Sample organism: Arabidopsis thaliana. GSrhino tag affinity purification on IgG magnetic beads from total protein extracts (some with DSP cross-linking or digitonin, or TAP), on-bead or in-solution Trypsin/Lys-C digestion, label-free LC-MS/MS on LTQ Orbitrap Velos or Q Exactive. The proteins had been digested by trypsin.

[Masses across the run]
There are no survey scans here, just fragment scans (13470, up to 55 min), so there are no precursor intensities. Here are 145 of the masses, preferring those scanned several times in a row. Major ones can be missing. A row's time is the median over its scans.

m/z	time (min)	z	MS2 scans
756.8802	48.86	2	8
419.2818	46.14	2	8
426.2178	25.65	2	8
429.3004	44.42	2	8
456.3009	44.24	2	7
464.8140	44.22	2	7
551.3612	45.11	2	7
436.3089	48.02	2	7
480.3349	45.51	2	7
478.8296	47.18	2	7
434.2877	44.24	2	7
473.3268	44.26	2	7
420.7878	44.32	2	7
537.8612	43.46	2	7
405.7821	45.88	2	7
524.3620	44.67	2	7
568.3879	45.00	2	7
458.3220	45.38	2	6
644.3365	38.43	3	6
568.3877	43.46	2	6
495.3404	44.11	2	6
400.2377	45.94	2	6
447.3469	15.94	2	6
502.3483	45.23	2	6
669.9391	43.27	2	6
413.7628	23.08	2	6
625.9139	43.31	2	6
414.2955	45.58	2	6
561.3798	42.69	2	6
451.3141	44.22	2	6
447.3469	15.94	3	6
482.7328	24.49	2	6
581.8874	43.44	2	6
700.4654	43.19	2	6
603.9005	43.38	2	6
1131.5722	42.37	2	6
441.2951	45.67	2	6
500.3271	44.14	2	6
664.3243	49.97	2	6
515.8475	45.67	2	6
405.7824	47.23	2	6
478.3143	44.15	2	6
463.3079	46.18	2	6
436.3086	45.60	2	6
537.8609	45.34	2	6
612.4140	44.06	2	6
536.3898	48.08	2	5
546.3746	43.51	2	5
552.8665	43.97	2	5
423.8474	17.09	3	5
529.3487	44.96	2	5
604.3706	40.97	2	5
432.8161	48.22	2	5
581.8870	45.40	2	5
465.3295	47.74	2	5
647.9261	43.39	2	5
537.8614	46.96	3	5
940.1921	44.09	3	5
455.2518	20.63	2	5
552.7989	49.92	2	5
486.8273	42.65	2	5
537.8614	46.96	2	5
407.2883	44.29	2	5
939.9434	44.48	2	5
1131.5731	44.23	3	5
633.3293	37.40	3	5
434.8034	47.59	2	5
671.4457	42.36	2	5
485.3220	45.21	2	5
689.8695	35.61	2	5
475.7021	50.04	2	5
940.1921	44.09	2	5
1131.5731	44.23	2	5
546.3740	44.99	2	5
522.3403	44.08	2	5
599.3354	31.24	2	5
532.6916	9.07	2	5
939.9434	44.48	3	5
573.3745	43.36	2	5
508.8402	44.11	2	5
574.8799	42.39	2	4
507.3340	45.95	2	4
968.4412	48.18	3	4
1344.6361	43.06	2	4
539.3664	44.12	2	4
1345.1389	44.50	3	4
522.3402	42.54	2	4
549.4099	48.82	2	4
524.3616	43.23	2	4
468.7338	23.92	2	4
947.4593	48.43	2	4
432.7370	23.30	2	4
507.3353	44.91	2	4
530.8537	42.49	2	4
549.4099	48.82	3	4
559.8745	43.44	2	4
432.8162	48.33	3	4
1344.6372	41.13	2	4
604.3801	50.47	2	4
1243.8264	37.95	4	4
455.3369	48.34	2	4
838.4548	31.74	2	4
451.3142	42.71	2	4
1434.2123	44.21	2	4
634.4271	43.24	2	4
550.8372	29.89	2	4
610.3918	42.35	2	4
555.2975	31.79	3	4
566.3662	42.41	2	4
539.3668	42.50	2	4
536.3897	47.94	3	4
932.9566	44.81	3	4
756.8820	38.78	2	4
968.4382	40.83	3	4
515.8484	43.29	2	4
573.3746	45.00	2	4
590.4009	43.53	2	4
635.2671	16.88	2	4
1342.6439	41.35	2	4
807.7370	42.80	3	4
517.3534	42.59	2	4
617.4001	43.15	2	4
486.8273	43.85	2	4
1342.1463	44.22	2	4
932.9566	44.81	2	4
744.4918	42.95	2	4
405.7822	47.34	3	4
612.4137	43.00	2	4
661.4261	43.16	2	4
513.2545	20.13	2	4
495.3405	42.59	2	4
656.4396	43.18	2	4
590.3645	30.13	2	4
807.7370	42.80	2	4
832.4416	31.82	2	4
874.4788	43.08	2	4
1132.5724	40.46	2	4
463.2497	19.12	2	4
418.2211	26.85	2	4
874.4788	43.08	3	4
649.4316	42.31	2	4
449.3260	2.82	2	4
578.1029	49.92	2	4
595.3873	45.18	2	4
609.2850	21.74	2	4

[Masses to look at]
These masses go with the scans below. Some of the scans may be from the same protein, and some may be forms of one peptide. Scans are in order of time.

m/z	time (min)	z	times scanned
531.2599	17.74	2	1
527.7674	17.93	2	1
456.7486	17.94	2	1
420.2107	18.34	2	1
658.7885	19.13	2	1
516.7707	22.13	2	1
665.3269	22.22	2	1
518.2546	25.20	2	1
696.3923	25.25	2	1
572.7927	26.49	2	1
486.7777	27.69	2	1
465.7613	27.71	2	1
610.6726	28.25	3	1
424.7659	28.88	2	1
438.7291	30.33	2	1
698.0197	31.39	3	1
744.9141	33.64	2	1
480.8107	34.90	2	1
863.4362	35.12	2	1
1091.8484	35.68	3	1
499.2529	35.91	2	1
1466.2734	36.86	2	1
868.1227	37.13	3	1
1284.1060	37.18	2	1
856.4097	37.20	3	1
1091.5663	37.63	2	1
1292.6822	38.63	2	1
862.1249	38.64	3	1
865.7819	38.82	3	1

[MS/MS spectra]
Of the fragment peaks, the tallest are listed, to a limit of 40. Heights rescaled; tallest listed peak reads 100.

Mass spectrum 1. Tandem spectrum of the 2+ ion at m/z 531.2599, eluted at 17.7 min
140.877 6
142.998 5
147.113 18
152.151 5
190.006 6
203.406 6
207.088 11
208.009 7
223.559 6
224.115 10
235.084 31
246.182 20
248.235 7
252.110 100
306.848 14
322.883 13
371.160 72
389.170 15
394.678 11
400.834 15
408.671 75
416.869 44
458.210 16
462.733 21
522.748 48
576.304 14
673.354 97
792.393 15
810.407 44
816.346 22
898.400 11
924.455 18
Top candidate: HNHPSNEVK
Probability correct: 99%
Peak labels:
y1	147.113
y2	246.182
y5	576.304
y6	673.354
y7	810.407
y8	924.455
y8 2+	462.733
b2	252.110
b3	389.170
b7	816.346
b7 2+	408.671
b8 2+	458.210
b2-NH3	235.084
b3-H2O	371.160
a2	224.115
prec-NH3 2+	522.748

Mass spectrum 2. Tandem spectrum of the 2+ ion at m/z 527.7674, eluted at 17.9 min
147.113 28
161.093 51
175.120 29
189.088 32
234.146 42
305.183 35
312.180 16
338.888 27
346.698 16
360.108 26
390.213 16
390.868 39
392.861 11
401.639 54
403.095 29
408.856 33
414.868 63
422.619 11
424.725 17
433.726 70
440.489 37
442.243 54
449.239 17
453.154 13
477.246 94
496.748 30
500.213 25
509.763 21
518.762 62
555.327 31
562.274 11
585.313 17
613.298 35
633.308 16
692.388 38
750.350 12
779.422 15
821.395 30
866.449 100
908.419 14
Top candidate: TSSSHLHASK
Probability correct: 99%
Peak labels:
y1	147.113
y2	234.146
y3	305.183
y4	442.243
y5	555.327
y6	692.388
y6 2+	346.698
y7	779.422
y7 2+	390.213
y8	866.449
y8 2+	433.726
y9 2+	477.246
b2	189.088
b5	500.213
b6	613.298
b7	750.350
b8	821.395
b9	908.419
y8-H2O 2+	424.725
a2	161.093
prec-H2O 2+	518.762

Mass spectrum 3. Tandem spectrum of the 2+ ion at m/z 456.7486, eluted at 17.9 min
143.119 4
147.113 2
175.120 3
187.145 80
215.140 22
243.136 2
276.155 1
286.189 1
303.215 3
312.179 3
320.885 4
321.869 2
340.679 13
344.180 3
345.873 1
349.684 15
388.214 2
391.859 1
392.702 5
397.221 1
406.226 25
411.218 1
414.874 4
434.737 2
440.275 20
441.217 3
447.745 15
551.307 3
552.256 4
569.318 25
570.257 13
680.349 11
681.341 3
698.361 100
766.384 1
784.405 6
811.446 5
Top candidate: TLEEHRK
Probability correct: 99%
Peak labels:
y1	147.113
y2	303.215
y3	440.275
y4	569.318
y5	698.361
y5 2+	349.684
y6	811.446
y6 2+	406.226
b2	215.140
b3	344.180
b6	766.384
y2-NH3	286.189
y4-H2O	551.307
y4-H2O 2+	276.155
y5-H2O	680.349
y5-H2O 2+	340.679
y6-H2O 2+	397.221
a2	187.145
prec-H2O 2+	447.745
LE internal	243.136
EEHR internal	552.256

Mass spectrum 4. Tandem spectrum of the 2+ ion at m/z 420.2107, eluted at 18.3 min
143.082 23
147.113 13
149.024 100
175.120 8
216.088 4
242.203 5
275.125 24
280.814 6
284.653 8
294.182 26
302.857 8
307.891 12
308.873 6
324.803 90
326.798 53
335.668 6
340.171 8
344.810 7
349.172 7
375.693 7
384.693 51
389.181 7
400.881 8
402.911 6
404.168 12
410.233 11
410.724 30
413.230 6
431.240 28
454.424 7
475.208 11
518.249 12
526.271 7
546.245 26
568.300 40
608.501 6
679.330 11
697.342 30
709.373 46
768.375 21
Top candidate: AAEHHFK
Probability correct: 99%
Peak labels:
y1	147.113
y2	294.182
y3	431.240
y4	568.300
y4 2+	284.653
y5	697.342
y5 2+	349.172
y6	768.375
y6 2+	384.693
b2	143.082
b5	546.245
y3-H2O	413.230
y5-H2O	679.330
y5-H2O 2+	340.171
a5	518.249
EHH internal	404.168
AEHH internal	475.208

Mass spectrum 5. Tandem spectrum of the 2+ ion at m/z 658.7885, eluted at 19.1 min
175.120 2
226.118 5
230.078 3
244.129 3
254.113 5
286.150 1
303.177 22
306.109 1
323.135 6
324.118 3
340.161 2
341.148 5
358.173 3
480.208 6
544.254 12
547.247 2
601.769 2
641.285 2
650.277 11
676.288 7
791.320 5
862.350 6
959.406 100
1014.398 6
Top candidate: NDKPADEEDQR
Probability correct: 99%
Peak labels:
y1	175.120
y2	303.177
y4	547.247
y5	676.288
y6	791.320
y7	862.350
y8	959.406
y8 2+	480.208
y9 2+	544.254
y10 2+	601.769
b2	230.078
b3	358.173
b6	641.285
b9	1014.398
y2-NH3	286.150
b3-H2O	340.161
b3-NH3	341.148
prec-NH3 2+	650.277
DK internal	244.129

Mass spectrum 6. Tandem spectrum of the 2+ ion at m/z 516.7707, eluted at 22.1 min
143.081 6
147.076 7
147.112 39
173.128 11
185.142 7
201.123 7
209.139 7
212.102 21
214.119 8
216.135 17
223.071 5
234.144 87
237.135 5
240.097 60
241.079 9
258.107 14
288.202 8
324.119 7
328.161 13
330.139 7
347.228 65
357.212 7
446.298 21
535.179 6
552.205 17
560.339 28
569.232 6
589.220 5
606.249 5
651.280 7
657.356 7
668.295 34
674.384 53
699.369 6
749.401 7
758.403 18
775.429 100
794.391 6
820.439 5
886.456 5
Top candidate: EQTNNVLSK
Probability correct: 99%
Peak labels:
y1	147.112
y2	234.144
y3	347.228
y4	446.298
y5	560.339
y6	674.384
y7	775.429
b2	258.107
y2-H2O	216.135
y6-NH3	657.356
y7-NH3	758.403
y8-NH3	886.456
b2-H2O	240.097
b2-NH3	241.079
b5-H2O	569.232
b6-H2O	668.295
LS-CO internal	173.128
LS internal	201.123
NV internal	214.119
NNV internal	328.161
TNN internal	330.139

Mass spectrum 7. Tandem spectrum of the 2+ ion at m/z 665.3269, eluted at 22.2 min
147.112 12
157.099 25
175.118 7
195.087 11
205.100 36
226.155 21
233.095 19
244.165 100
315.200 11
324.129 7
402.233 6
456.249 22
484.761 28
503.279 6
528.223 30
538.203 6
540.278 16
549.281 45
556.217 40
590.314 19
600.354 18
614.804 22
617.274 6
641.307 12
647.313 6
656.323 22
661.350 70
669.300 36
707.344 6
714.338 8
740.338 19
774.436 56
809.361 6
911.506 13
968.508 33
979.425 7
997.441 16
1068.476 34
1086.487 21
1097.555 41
Top candidate: TMEGHIASTSAPK
Probability correct: 99%
Peak labels:
y1	147.112
y2	244.165
y3	315.200
y4	402.233
y5	503.279
y6	590.314
y7	661.350
y8	774.436
y9 2+	456.249
y10	968.508
y10 2+	484.761
y11	1097.555
y11 2+	549.281
y12 2+	614.804
b2	233.095
b5	556.217
b6	669.300
b7	740.338
b11	1086.487
y2-H2O	226.155
y11-H2O 2+	540.278
b5-H2O	538.203
b8-H2O	809.361
b10-H2O	997.441
b11-H2O	1068.476
a2	205.100
a5	528.223
a6	641.307
prec-H2O 2+	656.323
GH internal	195.087
EGH internal	324.129

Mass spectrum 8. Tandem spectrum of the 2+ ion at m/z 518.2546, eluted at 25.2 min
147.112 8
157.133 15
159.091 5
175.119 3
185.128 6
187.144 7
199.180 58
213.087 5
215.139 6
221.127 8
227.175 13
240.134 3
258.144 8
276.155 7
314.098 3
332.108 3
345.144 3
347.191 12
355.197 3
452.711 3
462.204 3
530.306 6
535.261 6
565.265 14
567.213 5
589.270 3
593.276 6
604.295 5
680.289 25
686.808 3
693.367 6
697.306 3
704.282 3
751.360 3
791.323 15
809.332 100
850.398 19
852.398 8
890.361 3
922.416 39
Top candidate: LLEDSMAEK
Probability correct: 99%
Peak labels:
y1	147.112
y2	276.155
y3	347.191
y5	565.265
y6	680.289
y7	809.332
y8	922.416
b2	227.175
y2-H2O	258.144
y7-H2O	791.323
y8-H2O 2+	452.711
a2	199.180
EDS-H2O internal	314.098
EDS internal	332.108

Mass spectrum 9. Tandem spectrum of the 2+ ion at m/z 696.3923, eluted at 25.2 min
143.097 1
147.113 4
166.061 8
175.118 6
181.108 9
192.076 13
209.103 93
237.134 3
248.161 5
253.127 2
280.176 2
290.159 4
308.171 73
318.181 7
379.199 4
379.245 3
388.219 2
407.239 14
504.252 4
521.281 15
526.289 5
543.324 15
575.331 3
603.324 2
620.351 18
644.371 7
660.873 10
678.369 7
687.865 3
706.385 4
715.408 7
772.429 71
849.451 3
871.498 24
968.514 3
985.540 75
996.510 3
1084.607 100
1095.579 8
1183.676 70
Top candidate: AHVVNVGATPGLTR
Probability correct: 99%
Peak labels:
y1	175.118
y5	543.324
y6	644.371
y7	715.408
y8	772.429
y9	871.498
y10	985.540
y11	1084.607
y12	1183.676
y13 2+	660.873
b2	209.103
b3	308.171
b4	407.239
b5	521.281
b6	620.351
b9	849.451
y10-NH3	968.514
b3-H2O	290.159
b5-NH3	504.252
b6-NH3	603.324
a2	181.108
a3	280.176
a4	379.245
HV internal	237.134

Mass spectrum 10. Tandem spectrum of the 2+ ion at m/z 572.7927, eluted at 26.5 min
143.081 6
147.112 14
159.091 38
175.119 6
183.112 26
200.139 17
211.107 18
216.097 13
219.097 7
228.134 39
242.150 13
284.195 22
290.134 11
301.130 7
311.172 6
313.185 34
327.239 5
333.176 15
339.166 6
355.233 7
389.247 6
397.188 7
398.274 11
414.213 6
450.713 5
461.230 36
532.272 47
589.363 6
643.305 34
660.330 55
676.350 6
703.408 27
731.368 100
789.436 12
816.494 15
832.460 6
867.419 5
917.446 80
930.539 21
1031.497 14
Top candidate: LNWAQAGAGEK
Probability correct: 99%
Peak labels:
y1	147.112
y3	333.176
y5	461.230
y6	532.272
y7	660.330
y8	731.368
y9	917.446
y10	1031.497
b2	228.134
b3	414.213
y7-NH3	643.305
y9-NH3 2+	450.713
b2-NH3	211.107
b3-NH3	397.188
a2	200.139
NW internal	301.130
imm W	159.091

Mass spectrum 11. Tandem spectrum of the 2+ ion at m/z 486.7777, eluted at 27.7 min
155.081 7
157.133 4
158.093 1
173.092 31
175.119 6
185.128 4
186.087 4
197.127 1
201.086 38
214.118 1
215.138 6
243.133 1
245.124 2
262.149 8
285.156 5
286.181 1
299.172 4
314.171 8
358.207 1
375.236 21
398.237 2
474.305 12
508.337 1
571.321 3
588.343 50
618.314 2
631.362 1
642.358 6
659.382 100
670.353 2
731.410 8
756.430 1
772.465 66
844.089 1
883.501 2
Top candidate: AEIANVLSR
Probability correct: 99%
Peak labels:
y1	175.119
y2	262.149
y3	375.236
y4	474.305
y5	588.343
y6	659.382
y7	772.465
b2	201.086
b3	314.171
y1-NH3	158.093
y2-NH3	245.124
y3-NH3	358.207
y5-NH3	571.321
y6-NH3	642.358
y8-H2O	883.501
a2	173.092
a3	286.181
IA-CO internal	157.133
IA internal	185.128
AN internal	186.087
NV internal	214.118
EI-CO internal	215.138
EI internal	243.133
ANV internal	285.156
IAN internal	299.172
IANV internal	398.237

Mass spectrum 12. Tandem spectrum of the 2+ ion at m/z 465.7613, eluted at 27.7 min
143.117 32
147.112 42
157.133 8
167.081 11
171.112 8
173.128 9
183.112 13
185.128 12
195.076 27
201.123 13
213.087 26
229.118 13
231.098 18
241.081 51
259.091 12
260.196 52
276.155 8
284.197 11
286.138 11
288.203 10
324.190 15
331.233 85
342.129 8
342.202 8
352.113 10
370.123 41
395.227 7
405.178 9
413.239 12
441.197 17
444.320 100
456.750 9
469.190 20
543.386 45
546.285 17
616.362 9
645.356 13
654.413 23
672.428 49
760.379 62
Top candidate: EEEVLALK
Probability correct: 99%
Peak labels:
y1	147.112
y2	260.196
y3	331.233
y4	444.320
y5	543.386
y6	672.428
b2	259.091
y6-H2O	654.413
b2-H2O	241.081
b3-H2O	370.123
b4-H2O	469.190
a2	231.098
prec-H2O 2+	456.750
LA-CO internal	157.133
LA internal	185.128
EV-CO internal	201.123
EV internal	229.118
VLA internal	284.197
EVL-H2O internal	324.190
EVL internal	342.202
EVLA internal	413.239
Probable second peptide in the scan: GIDVEEIR (2+), giving b2 171.112, b3 286.138, y2 288.203, y4 546.285, y5 645.356, y6 760.379

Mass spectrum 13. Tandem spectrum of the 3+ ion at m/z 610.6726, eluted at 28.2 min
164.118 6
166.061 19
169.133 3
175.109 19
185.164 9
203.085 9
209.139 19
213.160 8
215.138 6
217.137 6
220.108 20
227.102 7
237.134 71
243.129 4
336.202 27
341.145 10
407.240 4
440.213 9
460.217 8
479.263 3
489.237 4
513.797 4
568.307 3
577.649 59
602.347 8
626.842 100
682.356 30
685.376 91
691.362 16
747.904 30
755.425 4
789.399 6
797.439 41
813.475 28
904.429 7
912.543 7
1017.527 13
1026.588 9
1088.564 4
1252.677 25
Top candidate: VHVIEPENVKPNLWR
Probability correct: 99%
Peak labels:
y5	685.376
y6	813.475
y6 2+	407.240
y7	912.543
y8	1026.588
y8 2+	513.797
y10	1252.677
y10 2+	626.842
y11 2+	691.362
y12 2+	747.904
y13 2+	797.439
y14 3+	577.649
b2	237.134
b3	336.202
b9	1017.527
y11-H2O 2+	682.356
a2	209.139
VI-CO internal	185.164
VI internal	213.160
EP internal	227.102
PEN internal	341.145
PENV internal	440.213
HVIE internal	479.263
PENVK internal	568.307

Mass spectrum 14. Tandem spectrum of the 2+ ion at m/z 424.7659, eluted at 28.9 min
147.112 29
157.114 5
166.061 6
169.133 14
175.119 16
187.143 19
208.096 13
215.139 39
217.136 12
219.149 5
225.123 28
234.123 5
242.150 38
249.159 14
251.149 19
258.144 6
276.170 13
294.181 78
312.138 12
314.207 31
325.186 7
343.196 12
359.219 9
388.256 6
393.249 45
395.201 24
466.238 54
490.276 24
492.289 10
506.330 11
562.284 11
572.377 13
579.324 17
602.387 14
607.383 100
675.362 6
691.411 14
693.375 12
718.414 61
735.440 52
Top candidate: LQTIVFK
Probability correct: 99%
Peak labels:
y1	147.112
y2	294.181
y3	393.249
y4	506.330
y5	607.383
y6	735.440
b2	242.150
b3	343.196
y2-H2O	276.170
y6-NH3	718.414
y6-H2O 2+	359.219
b2-NH3	225.123
b3-H2O	325.186
TI-CO internal	187.143
TI internal	215.139
TIV internal	314.207

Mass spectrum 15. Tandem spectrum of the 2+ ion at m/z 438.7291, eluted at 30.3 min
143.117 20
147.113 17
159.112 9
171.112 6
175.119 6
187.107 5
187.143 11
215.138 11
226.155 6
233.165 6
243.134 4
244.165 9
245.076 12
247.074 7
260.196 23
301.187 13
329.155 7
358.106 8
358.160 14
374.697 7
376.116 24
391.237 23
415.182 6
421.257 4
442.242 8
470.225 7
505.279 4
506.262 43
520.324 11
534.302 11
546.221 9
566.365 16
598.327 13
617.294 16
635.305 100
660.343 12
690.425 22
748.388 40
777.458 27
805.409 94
Top candidate: AGLEDMLK
Probability correct: 99%
Peak labels:
y1	147.113
y2	260.196
y3	391.237
y4	506.262
y5	635.305
y6	748.388
y6 2+	374.697
y7	805.409
y5-H2O	617.294
GL-CO internal	143.117
GL internal	171.112
LE-CO internal	215.138
LE internal	243.134
ED internal	245.076
DM internal	247.074
EDM-H2O internal	358.106
LED internal	358.160
EDM internal	376.116
GLED internal	415.182

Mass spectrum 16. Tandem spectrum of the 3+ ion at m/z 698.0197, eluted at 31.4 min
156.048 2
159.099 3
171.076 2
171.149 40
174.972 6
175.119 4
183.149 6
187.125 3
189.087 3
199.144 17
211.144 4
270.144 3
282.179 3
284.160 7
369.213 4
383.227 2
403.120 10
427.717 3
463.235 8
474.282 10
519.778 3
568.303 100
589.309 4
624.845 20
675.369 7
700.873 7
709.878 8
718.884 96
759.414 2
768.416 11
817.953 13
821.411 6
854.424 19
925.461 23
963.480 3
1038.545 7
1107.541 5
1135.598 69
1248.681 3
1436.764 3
Top candidate: GPGQ[Deamidated]GFQRPQLHQADNGKR
Probability correct: 30%
Alternative assignments: GPGQGFQ[Deamidated]RPQLHQADNGKR (confidence 25%); GPGQGFQRPQ[Deamidated]LHQADNGKR (confidence 20%)
Peak labels for the first candidate:
y1	175.119
y4	474.282
y5	589.309
y8	925.461
y8 2+	463.235
y9	1038.545
y9 2+	519.778

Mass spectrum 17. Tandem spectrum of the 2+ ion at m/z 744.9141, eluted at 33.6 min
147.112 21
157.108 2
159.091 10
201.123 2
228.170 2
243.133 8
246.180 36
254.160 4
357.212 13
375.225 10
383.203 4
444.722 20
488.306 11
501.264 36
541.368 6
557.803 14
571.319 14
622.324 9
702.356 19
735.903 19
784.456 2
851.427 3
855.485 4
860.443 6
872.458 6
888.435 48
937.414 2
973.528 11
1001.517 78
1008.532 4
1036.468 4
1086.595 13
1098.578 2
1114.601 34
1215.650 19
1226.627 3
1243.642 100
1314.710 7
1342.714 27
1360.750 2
Top candidate: RPEFTAWLLEVK
Probability correct: 99%
Peak labels:
y1	147.112
y2	246.180
y3	375.225
y4	488.306
b2	254.160
b3	383.203
b6	702.356
b7	888.435
b7 2+	444.722
b8	1001.517
b8 2+	501.264
b9	1114.601
b9 2+	557.803
b10	1243.642
b10 2+	622.324
b11	1342.714
y2-H2O	228.170
y3-H2O	357.212
y11-H2O	1314.710
b10-NH3	1226.627
a7	860.443
a8	973.528
a10	1215.650
prec-H2O 2+	735.903
LE internal	243.133
imm W	159.091

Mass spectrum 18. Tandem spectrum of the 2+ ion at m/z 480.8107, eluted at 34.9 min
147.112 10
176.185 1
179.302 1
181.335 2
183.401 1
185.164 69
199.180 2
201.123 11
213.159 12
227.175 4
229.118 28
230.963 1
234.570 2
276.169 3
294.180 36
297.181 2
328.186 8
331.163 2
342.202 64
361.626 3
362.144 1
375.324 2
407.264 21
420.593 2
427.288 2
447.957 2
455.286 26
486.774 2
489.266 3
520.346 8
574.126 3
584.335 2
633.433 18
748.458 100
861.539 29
Top candidate: VIDLLIFK
Probability correct: 99%
Peak labels:
y1	147.112
y2	294.180
y3	407.264
y4	520.346
y5	633.433
y6	748.458
y7	861.539
b2	213.159
b3	328.186
y2-H2O	276.169
a2	185.164
LL-CO internal	199.180
ID-CO internal	201.123
LL internal	227.175
ID internal	229.118
IDL internal	342.202
IDLL internal	455.286

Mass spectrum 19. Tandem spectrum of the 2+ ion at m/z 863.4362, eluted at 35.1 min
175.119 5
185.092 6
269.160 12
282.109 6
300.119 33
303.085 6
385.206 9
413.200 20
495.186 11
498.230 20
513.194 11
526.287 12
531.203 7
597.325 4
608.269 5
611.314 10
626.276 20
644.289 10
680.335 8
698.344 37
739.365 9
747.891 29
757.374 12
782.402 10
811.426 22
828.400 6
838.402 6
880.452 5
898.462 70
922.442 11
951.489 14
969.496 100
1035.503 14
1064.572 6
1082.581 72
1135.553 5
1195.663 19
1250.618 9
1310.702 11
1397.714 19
Top candidate: SGSPSDLLASLSINDHL
Probability correct: 99%
Peak labels:
y2	269.160
y4	498.230
y5	611.314
y6	698.344
y7	811.426
y8	898.462
y9	969.496
y10	1082.581
y11	1195.663
y12	1310.702
y13	1397.714
y14 2+	747.891
b6	531.203
b7	644.289
b8	757.374
b9	828.400
y6-H2O	680.335
y8-H2O	880.452
y9-H2O	951.489
y10-H2O	1064.572
y15-H2O 2+	782.402
b6-H2O	513.194
b7-H2O	626.276
b8-H2O	739.365
SP internal	185.092
PSD-H2O internal	282.109
PSD internal	300.119
PSDL internal	413.200
PSDLL internal	526.287
PSDLLA internal	597.325

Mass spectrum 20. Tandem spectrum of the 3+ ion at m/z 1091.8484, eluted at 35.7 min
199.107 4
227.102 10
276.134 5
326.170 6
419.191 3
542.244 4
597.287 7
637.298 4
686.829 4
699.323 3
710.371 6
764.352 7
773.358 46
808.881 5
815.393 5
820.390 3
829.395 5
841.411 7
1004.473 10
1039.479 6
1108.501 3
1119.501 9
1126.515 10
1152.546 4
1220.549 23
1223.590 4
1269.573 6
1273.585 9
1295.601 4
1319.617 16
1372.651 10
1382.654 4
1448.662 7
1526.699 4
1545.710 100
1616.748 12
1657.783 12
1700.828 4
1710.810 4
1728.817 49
Top candidate: FQTEGPDHTIFVGDLAPEVTDYMLSDTFK
Probability correct: 99%
Peak labels:
y5	597.287
y6	710.371
y7	841.411
y8	1004.473
y9	1119.501
y10	1220.549
y11	1319.617
y12	1448.662
y13	1545.710
y13 2+	773.358
y14	1616.748
y14 2+	808.881
b2	276.134
b10	1126.515
b11	1273.585
b11 2+	637.298
b12	1372.651
b12 2+	686.829
b15	1657.783
b15 2+	829.395
b16	1728.817
b25 2+	1382.654
b10-H2O	1108.501
b14-H2O	1526.699
b15-H2O 2+	820.390
b16-H2O	1710.810
a16	1700.828
PE-CO internal	199.107
PE internal	227.102
PEV internal	326.170
FVGD internal	419.191
PEVTD internal	542.244

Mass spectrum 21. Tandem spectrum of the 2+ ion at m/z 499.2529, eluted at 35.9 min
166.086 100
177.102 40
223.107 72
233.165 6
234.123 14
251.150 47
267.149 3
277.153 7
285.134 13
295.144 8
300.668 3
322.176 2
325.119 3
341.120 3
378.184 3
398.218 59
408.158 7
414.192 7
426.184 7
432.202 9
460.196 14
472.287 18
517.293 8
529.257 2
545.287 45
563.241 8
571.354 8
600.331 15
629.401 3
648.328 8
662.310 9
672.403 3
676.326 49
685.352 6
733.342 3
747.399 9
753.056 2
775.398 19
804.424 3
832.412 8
Top candidate: LHFFMVGF
Probability correct: 99%
Peak labels:
y1	166.086
y2	223.107
y3	322.176
b2	251.150
b3	398.218
b4	545.287
b5	676.326
b6	775.398
b7	832.412
a4	517.293
a5	648.328
a6	747.399
a7	804.424
FF-CO internal	267.149
HF internal	285.134
FF internal	295.144
FMV internal	378.184
FFM internal	426.184
HFF internal	432.202
HFFM internal	563.241

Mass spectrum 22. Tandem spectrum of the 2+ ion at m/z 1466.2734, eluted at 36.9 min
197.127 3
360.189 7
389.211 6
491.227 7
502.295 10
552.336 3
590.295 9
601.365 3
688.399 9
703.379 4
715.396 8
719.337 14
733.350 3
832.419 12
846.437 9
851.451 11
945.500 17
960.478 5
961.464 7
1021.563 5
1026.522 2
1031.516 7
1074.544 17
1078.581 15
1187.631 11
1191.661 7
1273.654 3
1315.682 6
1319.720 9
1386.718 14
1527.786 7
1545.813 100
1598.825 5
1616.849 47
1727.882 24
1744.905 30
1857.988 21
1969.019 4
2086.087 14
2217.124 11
Top candidate: LLEPVYMVEIQAPEGALGGIYSVLNQK
Probability correct: 99%
Peak labels:
y3	389.211
y4	502.295
y5	601.365
y6	688.399
y7	851.451
y9	1021.563
y10	1078.581
y11	1191.661
y13	1319.720
y15	1545.813
y16	1616.849
y17	1744.905
y18	1857.988
y20	2086.087
y21	2217.124
b5	552.336
b6	715.396
b7	846.437
b8	945.500
b9	1074.544
b10	1187.631
b11	1315.682
b12	1386.718
y15-H2O	1527.786
y16-H2O	1598.825
y17-NH3	1727.882
y19-H2O	1969.019
PV internal	197.127
PVY internal	360.189
PVYM internal	491.227
PVYMV internal	590.295
PVYMVE internal	719.337

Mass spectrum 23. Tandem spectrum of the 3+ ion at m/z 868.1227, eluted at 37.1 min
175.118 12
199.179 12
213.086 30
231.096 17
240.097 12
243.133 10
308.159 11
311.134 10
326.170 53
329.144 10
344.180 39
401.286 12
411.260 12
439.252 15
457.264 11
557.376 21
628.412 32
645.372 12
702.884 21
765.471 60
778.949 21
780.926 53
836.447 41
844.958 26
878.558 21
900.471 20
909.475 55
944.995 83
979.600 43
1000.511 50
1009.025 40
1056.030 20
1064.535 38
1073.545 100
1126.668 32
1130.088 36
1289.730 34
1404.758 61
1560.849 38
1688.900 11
Top candidate: ETLIEQAEQGVDYFTIHAGVLLR
Probability correct: 99%
Peak labels:
y1	175.118
y3	401.286
y5	557.376
y6	628.412
y7	765.471
y8	878.558
y9	979.600
y10	1126.668
y11	1289.730
y11 2+	645.372
y12	1404.758
y12 2+	702.884
y14	1560.849
y14 2+	780.926
y15	1688.900
y15 2+	844.958
y16 2+	909.475
y17 2+	944.995
y18 2+	1009.025
y19 2+	1073.545
y20 2+	1130.088
b2	231.096
b3	344.180
b4	457.264
y15-NH3 2+	836.447
y16-H2O 2+	900.471
y18-NH3 2+	1000.511
y19-H2O 2+	1064.535
b2-H2O	213.086
b3-H2O	326.170
b4-H2O	439.252
IE internal	243.133
EQA-H2O internal	311.134
EQA internal	329.144

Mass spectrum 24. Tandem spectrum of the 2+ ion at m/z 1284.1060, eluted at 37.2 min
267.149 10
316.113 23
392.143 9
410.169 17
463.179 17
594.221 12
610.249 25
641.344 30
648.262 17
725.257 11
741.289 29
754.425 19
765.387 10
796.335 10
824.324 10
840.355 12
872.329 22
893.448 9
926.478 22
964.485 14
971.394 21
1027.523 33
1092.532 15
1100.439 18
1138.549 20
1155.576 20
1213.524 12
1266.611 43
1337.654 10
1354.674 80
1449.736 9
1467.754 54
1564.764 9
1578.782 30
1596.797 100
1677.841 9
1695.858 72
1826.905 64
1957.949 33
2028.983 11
Top candidate: FFDEAMMVELAQQTGDLHLQMI
Probability correct: 99%
Peak labels:
y5	641.344
y6	754.425
y8	926.478
y9	1027.523
y10	1155.576
y12	1354.674
y13	1467.754
y14	1596.797
y15	1695.858
y16	1826.905
y17	1957.949
y18	2028.983
b3	410.169
b5	610.249
b6	741.289
b7	872.329
b8	971.394
b9	1100.439
b10	1213.524
y10-NH3	1138.549
y11-NH3	1266.611
y12-NH3	1337.654
y13-H2O	1449.736
y14-H2O	1578.782
a2	267.149
DEA internal	316.113
FDE internal	392.143
FDEA internal	463.179

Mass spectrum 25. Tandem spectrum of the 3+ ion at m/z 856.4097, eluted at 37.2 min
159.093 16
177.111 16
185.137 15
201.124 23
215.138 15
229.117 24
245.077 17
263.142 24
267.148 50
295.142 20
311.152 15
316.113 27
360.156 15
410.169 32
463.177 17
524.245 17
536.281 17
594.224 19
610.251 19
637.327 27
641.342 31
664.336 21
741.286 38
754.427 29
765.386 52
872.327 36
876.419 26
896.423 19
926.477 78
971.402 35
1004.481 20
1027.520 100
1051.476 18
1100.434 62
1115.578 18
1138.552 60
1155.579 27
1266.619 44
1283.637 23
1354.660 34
Same neutral mass as scan 24, in a different charge state and at about the same time. Shared peaks include that scan's b8, b9, y5, y6, y8, y9, y10 and y12.
Top candidate: FFDEAMMVELAQQTGDLHLQMI
Probability correct: 90%
Peak labels:
y2	263.142
y5	641.342
y6	754.427
y8	926.477
y9	1027.520
y10	1155.579
y11	1283.637
y12	1354.660
b2	295.142
b3	410.169
b5	610.251
b6	741.286
b7	872.327
b8	971.402
b9	1100.434
y10-NH3	1138.552
y11-NH3	1266.619
a2	267.148
VE-CO internal	201.124
VE internal	229.117
DE internal	245.077
DEA internal	316.113
MVE internal	360.156

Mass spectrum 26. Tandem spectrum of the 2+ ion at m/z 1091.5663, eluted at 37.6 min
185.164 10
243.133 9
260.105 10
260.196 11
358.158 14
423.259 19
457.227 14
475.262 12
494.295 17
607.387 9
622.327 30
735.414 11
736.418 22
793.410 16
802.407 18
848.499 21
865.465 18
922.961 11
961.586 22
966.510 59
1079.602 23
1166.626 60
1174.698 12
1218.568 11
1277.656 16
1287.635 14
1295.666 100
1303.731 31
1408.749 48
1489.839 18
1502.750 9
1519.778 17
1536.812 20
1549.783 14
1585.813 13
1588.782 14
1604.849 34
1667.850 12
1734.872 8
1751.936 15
Top candidate: LN[Deamidated]EAFDSVENVILIFSVNR at M+2
Probability correct: 90%
Peak labels:
y4	475.262
y5	622.327
y6	735.414
y7	848.499
y8	961.586
y10	1174.698
y11	1303.731
y13	1489.839
y14	1604.849
y15	1751.936
b3	358.158
y13-H2O 2+	736.418
y15-NH3	1734.872

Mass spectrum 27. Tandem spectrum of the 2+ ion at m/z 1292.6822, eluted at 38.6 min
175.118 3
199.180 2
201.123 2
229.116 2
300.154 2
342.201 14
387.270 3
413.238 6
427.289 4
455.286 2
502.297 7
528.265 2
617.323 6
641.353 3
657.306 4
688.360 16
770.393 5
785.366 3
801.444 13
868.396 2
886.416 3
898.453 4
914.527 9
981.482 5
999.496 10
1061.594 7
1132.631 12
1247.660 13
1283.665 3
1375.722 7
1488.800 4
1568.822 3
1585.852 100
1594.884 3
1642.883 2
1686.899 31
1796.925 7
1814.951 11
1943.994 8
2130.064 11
Top candidate: LLDIADEQTPLQDAFLLADDVLR
Probability correct: 99%
Peak labels:
y1	175.118
y3	387.270
y4	502.297
y5	617.323
y6	688.360
y7	801.444
y8	914.527
y9	1061.594
y10	1132.631
y11	1247.660
y12	1375.722
y13	1488.800
y14	1585.852
y15	1686.899
y16	1814.951
y17	1943.994
y19	2130.064
b3	342.201
b4	455.286
b6	641.353
b7	770.393
b8	898.453
b9	999.496
y14-NH3	1568.822
b9-H2O	981.482
a2	199.180
a4	427.289
prec-H2O 2+	1283.665
LD-CO internal	201.123
LD internal	229.116
DIA internal	300.154
LDIA internal	413.238

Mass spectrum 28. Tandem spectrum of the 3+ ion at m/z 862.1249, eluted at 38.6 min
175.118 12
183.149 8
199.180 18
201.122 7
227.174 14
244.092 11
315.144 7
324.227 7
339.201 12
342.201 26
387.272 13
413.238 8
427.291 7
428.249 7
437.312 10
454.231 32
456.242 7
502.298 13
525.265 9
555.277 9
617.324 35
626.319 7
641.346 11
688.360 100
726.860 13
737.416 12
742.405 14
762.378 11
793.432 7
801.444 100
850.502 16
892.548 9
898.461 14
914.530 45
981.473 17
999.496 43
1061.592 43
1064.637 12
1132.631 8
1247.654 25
The same neutral mass as scan 27, in a different charge state and at about the same time. Shared peaks include scan 27's y4, y5, y6, y7, y8, y9, y10 and y11.
Top candidate: LLDIADEQTPLQDAFLLADDVLR
Probability correct: 99%
Peak labels:
y1	175.118
y3	387.272
y4	502.298
y5	617.324
y6	688.360
y7	801.444
y8	914.530
y9	1061.592
y10	1132.631
y11	1247.654
y14 2+	793.432
b2	227.174
b3	342.201
b6	641.346
b8	898.461
b9	999.496
b9-H2O	981.473
a2	199.180
QD internal	244.092
PLQ internal	339.201
LDIA internal	413.238
PLQD internal	454.231
PLQDA internal	525.265

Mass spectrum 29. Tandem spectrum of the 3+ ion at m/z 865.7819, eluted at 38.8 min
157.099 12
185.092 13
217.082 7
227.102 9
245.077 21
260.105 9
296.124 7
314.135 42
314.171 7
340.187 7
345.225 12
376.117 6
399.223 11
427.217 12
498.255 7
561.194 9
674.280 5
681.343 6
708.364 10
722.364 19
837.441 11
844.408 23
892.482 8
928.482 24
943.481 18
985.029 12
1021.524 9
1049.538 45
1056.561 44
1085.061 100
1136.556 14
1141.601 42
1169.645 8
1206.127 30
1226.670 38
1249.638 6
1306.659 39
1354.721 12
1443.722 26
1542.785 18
Top candidate: SPEIAELEAIVHGLDEALTFDLGR
Probability correct: 99%
Peak labels:
y3	345.225
y6	708.364
y8	892.482
y9	1021.524
y10	1136.556
y11	1249.638
y12	1306.659
y13	1443.722
y13 2+	722.364
y14	1542.785
y17 2+	928.482
y18 2+	985.029
y19 2+	1049.538
y20 2+	1085.061
y21 2+	1141.601
y22 2+	1206.127
b2	185.092
b3	314.135
b4	427.217
b5	498.255
b3-H2O	296.124
a2	157.099
a4	399.223
PE internal	227.102
EIA internal	314.171
PEI internal	340.187
Probable second peptide in the scan: DEMQGIIVYEYELK (2+), giving b2 245.077, b3 376.117, b5 561.194, b6 674.280, y5 681.343, y6 844.408, y7 943.481, y8 1056.561, y9 1169.645, y10 1226.670, y11 1354.721

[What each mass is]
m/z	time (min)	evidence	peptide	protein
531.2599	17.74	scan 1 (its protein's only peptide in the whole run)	HNHPSNEVK	LIG1 (rests on one peptide)
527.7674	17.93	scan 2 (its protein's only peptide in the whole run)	TSSSHLHASK	Uncharacterized protein (A0A5S9XIU0) (rests on one peptide)
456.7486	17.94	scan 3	TLEEHRK	AT5g04600/T32M21_200 (Q9LZ65)
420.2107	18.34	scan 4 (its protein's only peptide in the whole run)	AAEHHFK	RPS2 (rests on one peptide)
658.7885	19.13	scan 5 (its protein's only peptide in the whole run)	NDKPADEEDQR	Leukocyte receptor cluster-like protein (A0A1P8B457) (rests on one peptide)
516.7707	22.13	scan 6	EQTNNVLSK	At2g37990
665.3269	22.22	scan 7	TMEGHIASTSAPK	F2J6.11
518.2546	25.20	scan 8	LLEDSMAEK	CLPC2 (or a close relative)
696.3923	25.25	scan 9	AHVVNVGATPGLTR	NSN1
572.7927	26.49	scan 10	LNWAQAGAGEK	RBP45A
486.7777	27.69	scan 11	AEIANVLSR	CLPC2
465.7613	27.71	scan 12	EEEVLALK	MGN6.19
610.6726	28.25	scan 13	VHVIEPENVKPNLWR	AT5g04600/T32M21_200 (Q9LZ65)
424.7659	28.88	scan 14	LQTIVFK	RPS9B (or a close relative)
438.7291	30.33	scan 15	AGLEDMLK	BRO1
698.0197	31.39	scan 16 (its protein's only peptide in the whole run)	GPGQ[Deamidated]GFQRPQLHQADNGKR (only a guess)	NUFIP (A0A178UB40), if the peptide is right (rests on one peptide)
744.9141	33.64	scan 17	RPEFTAWLLEVK	MGN6.19
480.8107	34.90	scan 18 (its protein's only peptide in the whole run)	VIDLLIFK	At3g12260 (rests on one peptide)
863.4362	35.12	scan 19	SGSPSDLLASLSINDHL	PAB4
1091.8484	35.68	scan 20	FQTEGPDHTIFVGDLAPEVTDYMLSDTFK	RBP45A
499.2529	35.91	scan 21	LHFFMVGF	TUBB4 (or a close relative)
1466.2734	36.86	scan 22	LLEPVYMVEIQAPEGALGGIYSVLNQK	LOS1
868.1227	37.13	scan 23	ETLIEQAEQGVDYFTIHAGVLLR	THIC
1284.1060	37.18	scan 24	FFDEAMMVELAQQTGDLHLQMI	CLO (or a close relative)
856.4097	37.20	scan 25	FFDEAMMVELAQQTGDLHLQMI	CLO (or a close relative)
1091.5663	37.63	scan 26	LN[Deamidated]EAFDSVENVILIFSVNR at M+2	CPSF30
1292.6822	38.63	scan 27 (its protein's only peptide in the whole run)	LLDIADEQTPLQDAFLLADDVLR	FTSZ1 (rests on one peptide)
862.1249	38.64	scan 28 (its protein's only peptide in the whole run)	LLDIADEQTPLQDAFLLADDVLR	FTSZ1 (rests on one peptide)
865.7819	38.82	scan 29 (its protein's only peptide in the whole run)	SPEIAELEAIVHGLDEALTFDLGR	non-specific serine/threonine protein kinase (A0A7G2EUW0) (rests on one peptide)

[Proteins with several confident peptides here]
- Scans 3 and 13: 2 peptides of AT5g04600/T32M21_200 (T32M21_200, Q9LZ65). These scans cover residues 133-147 and 171-177 of its 222 residues.
- Scans 8 and 11: 2 peptides of Chaperone protein ClpC2, chloroplastic (CLPC2, Q9SXJ7). These scans cover residues 566-574 and 896-904 of its 952 residues. 1 of the peptides could also come from a close relative.
- Scans 10 and 20: 2 peptides of Polyadenylate-binding protein RBP45A (RBP45A, Q9FPJ8). These scans cover residues 135-145 and 147-175 of its 387 residues.
- Scans 12 and 17: 2 peptides of Nucleic acid-binding protein (MGN6.19, F4JXC2). These scans cover residues 205-216 and 298-305 of its 351 residues.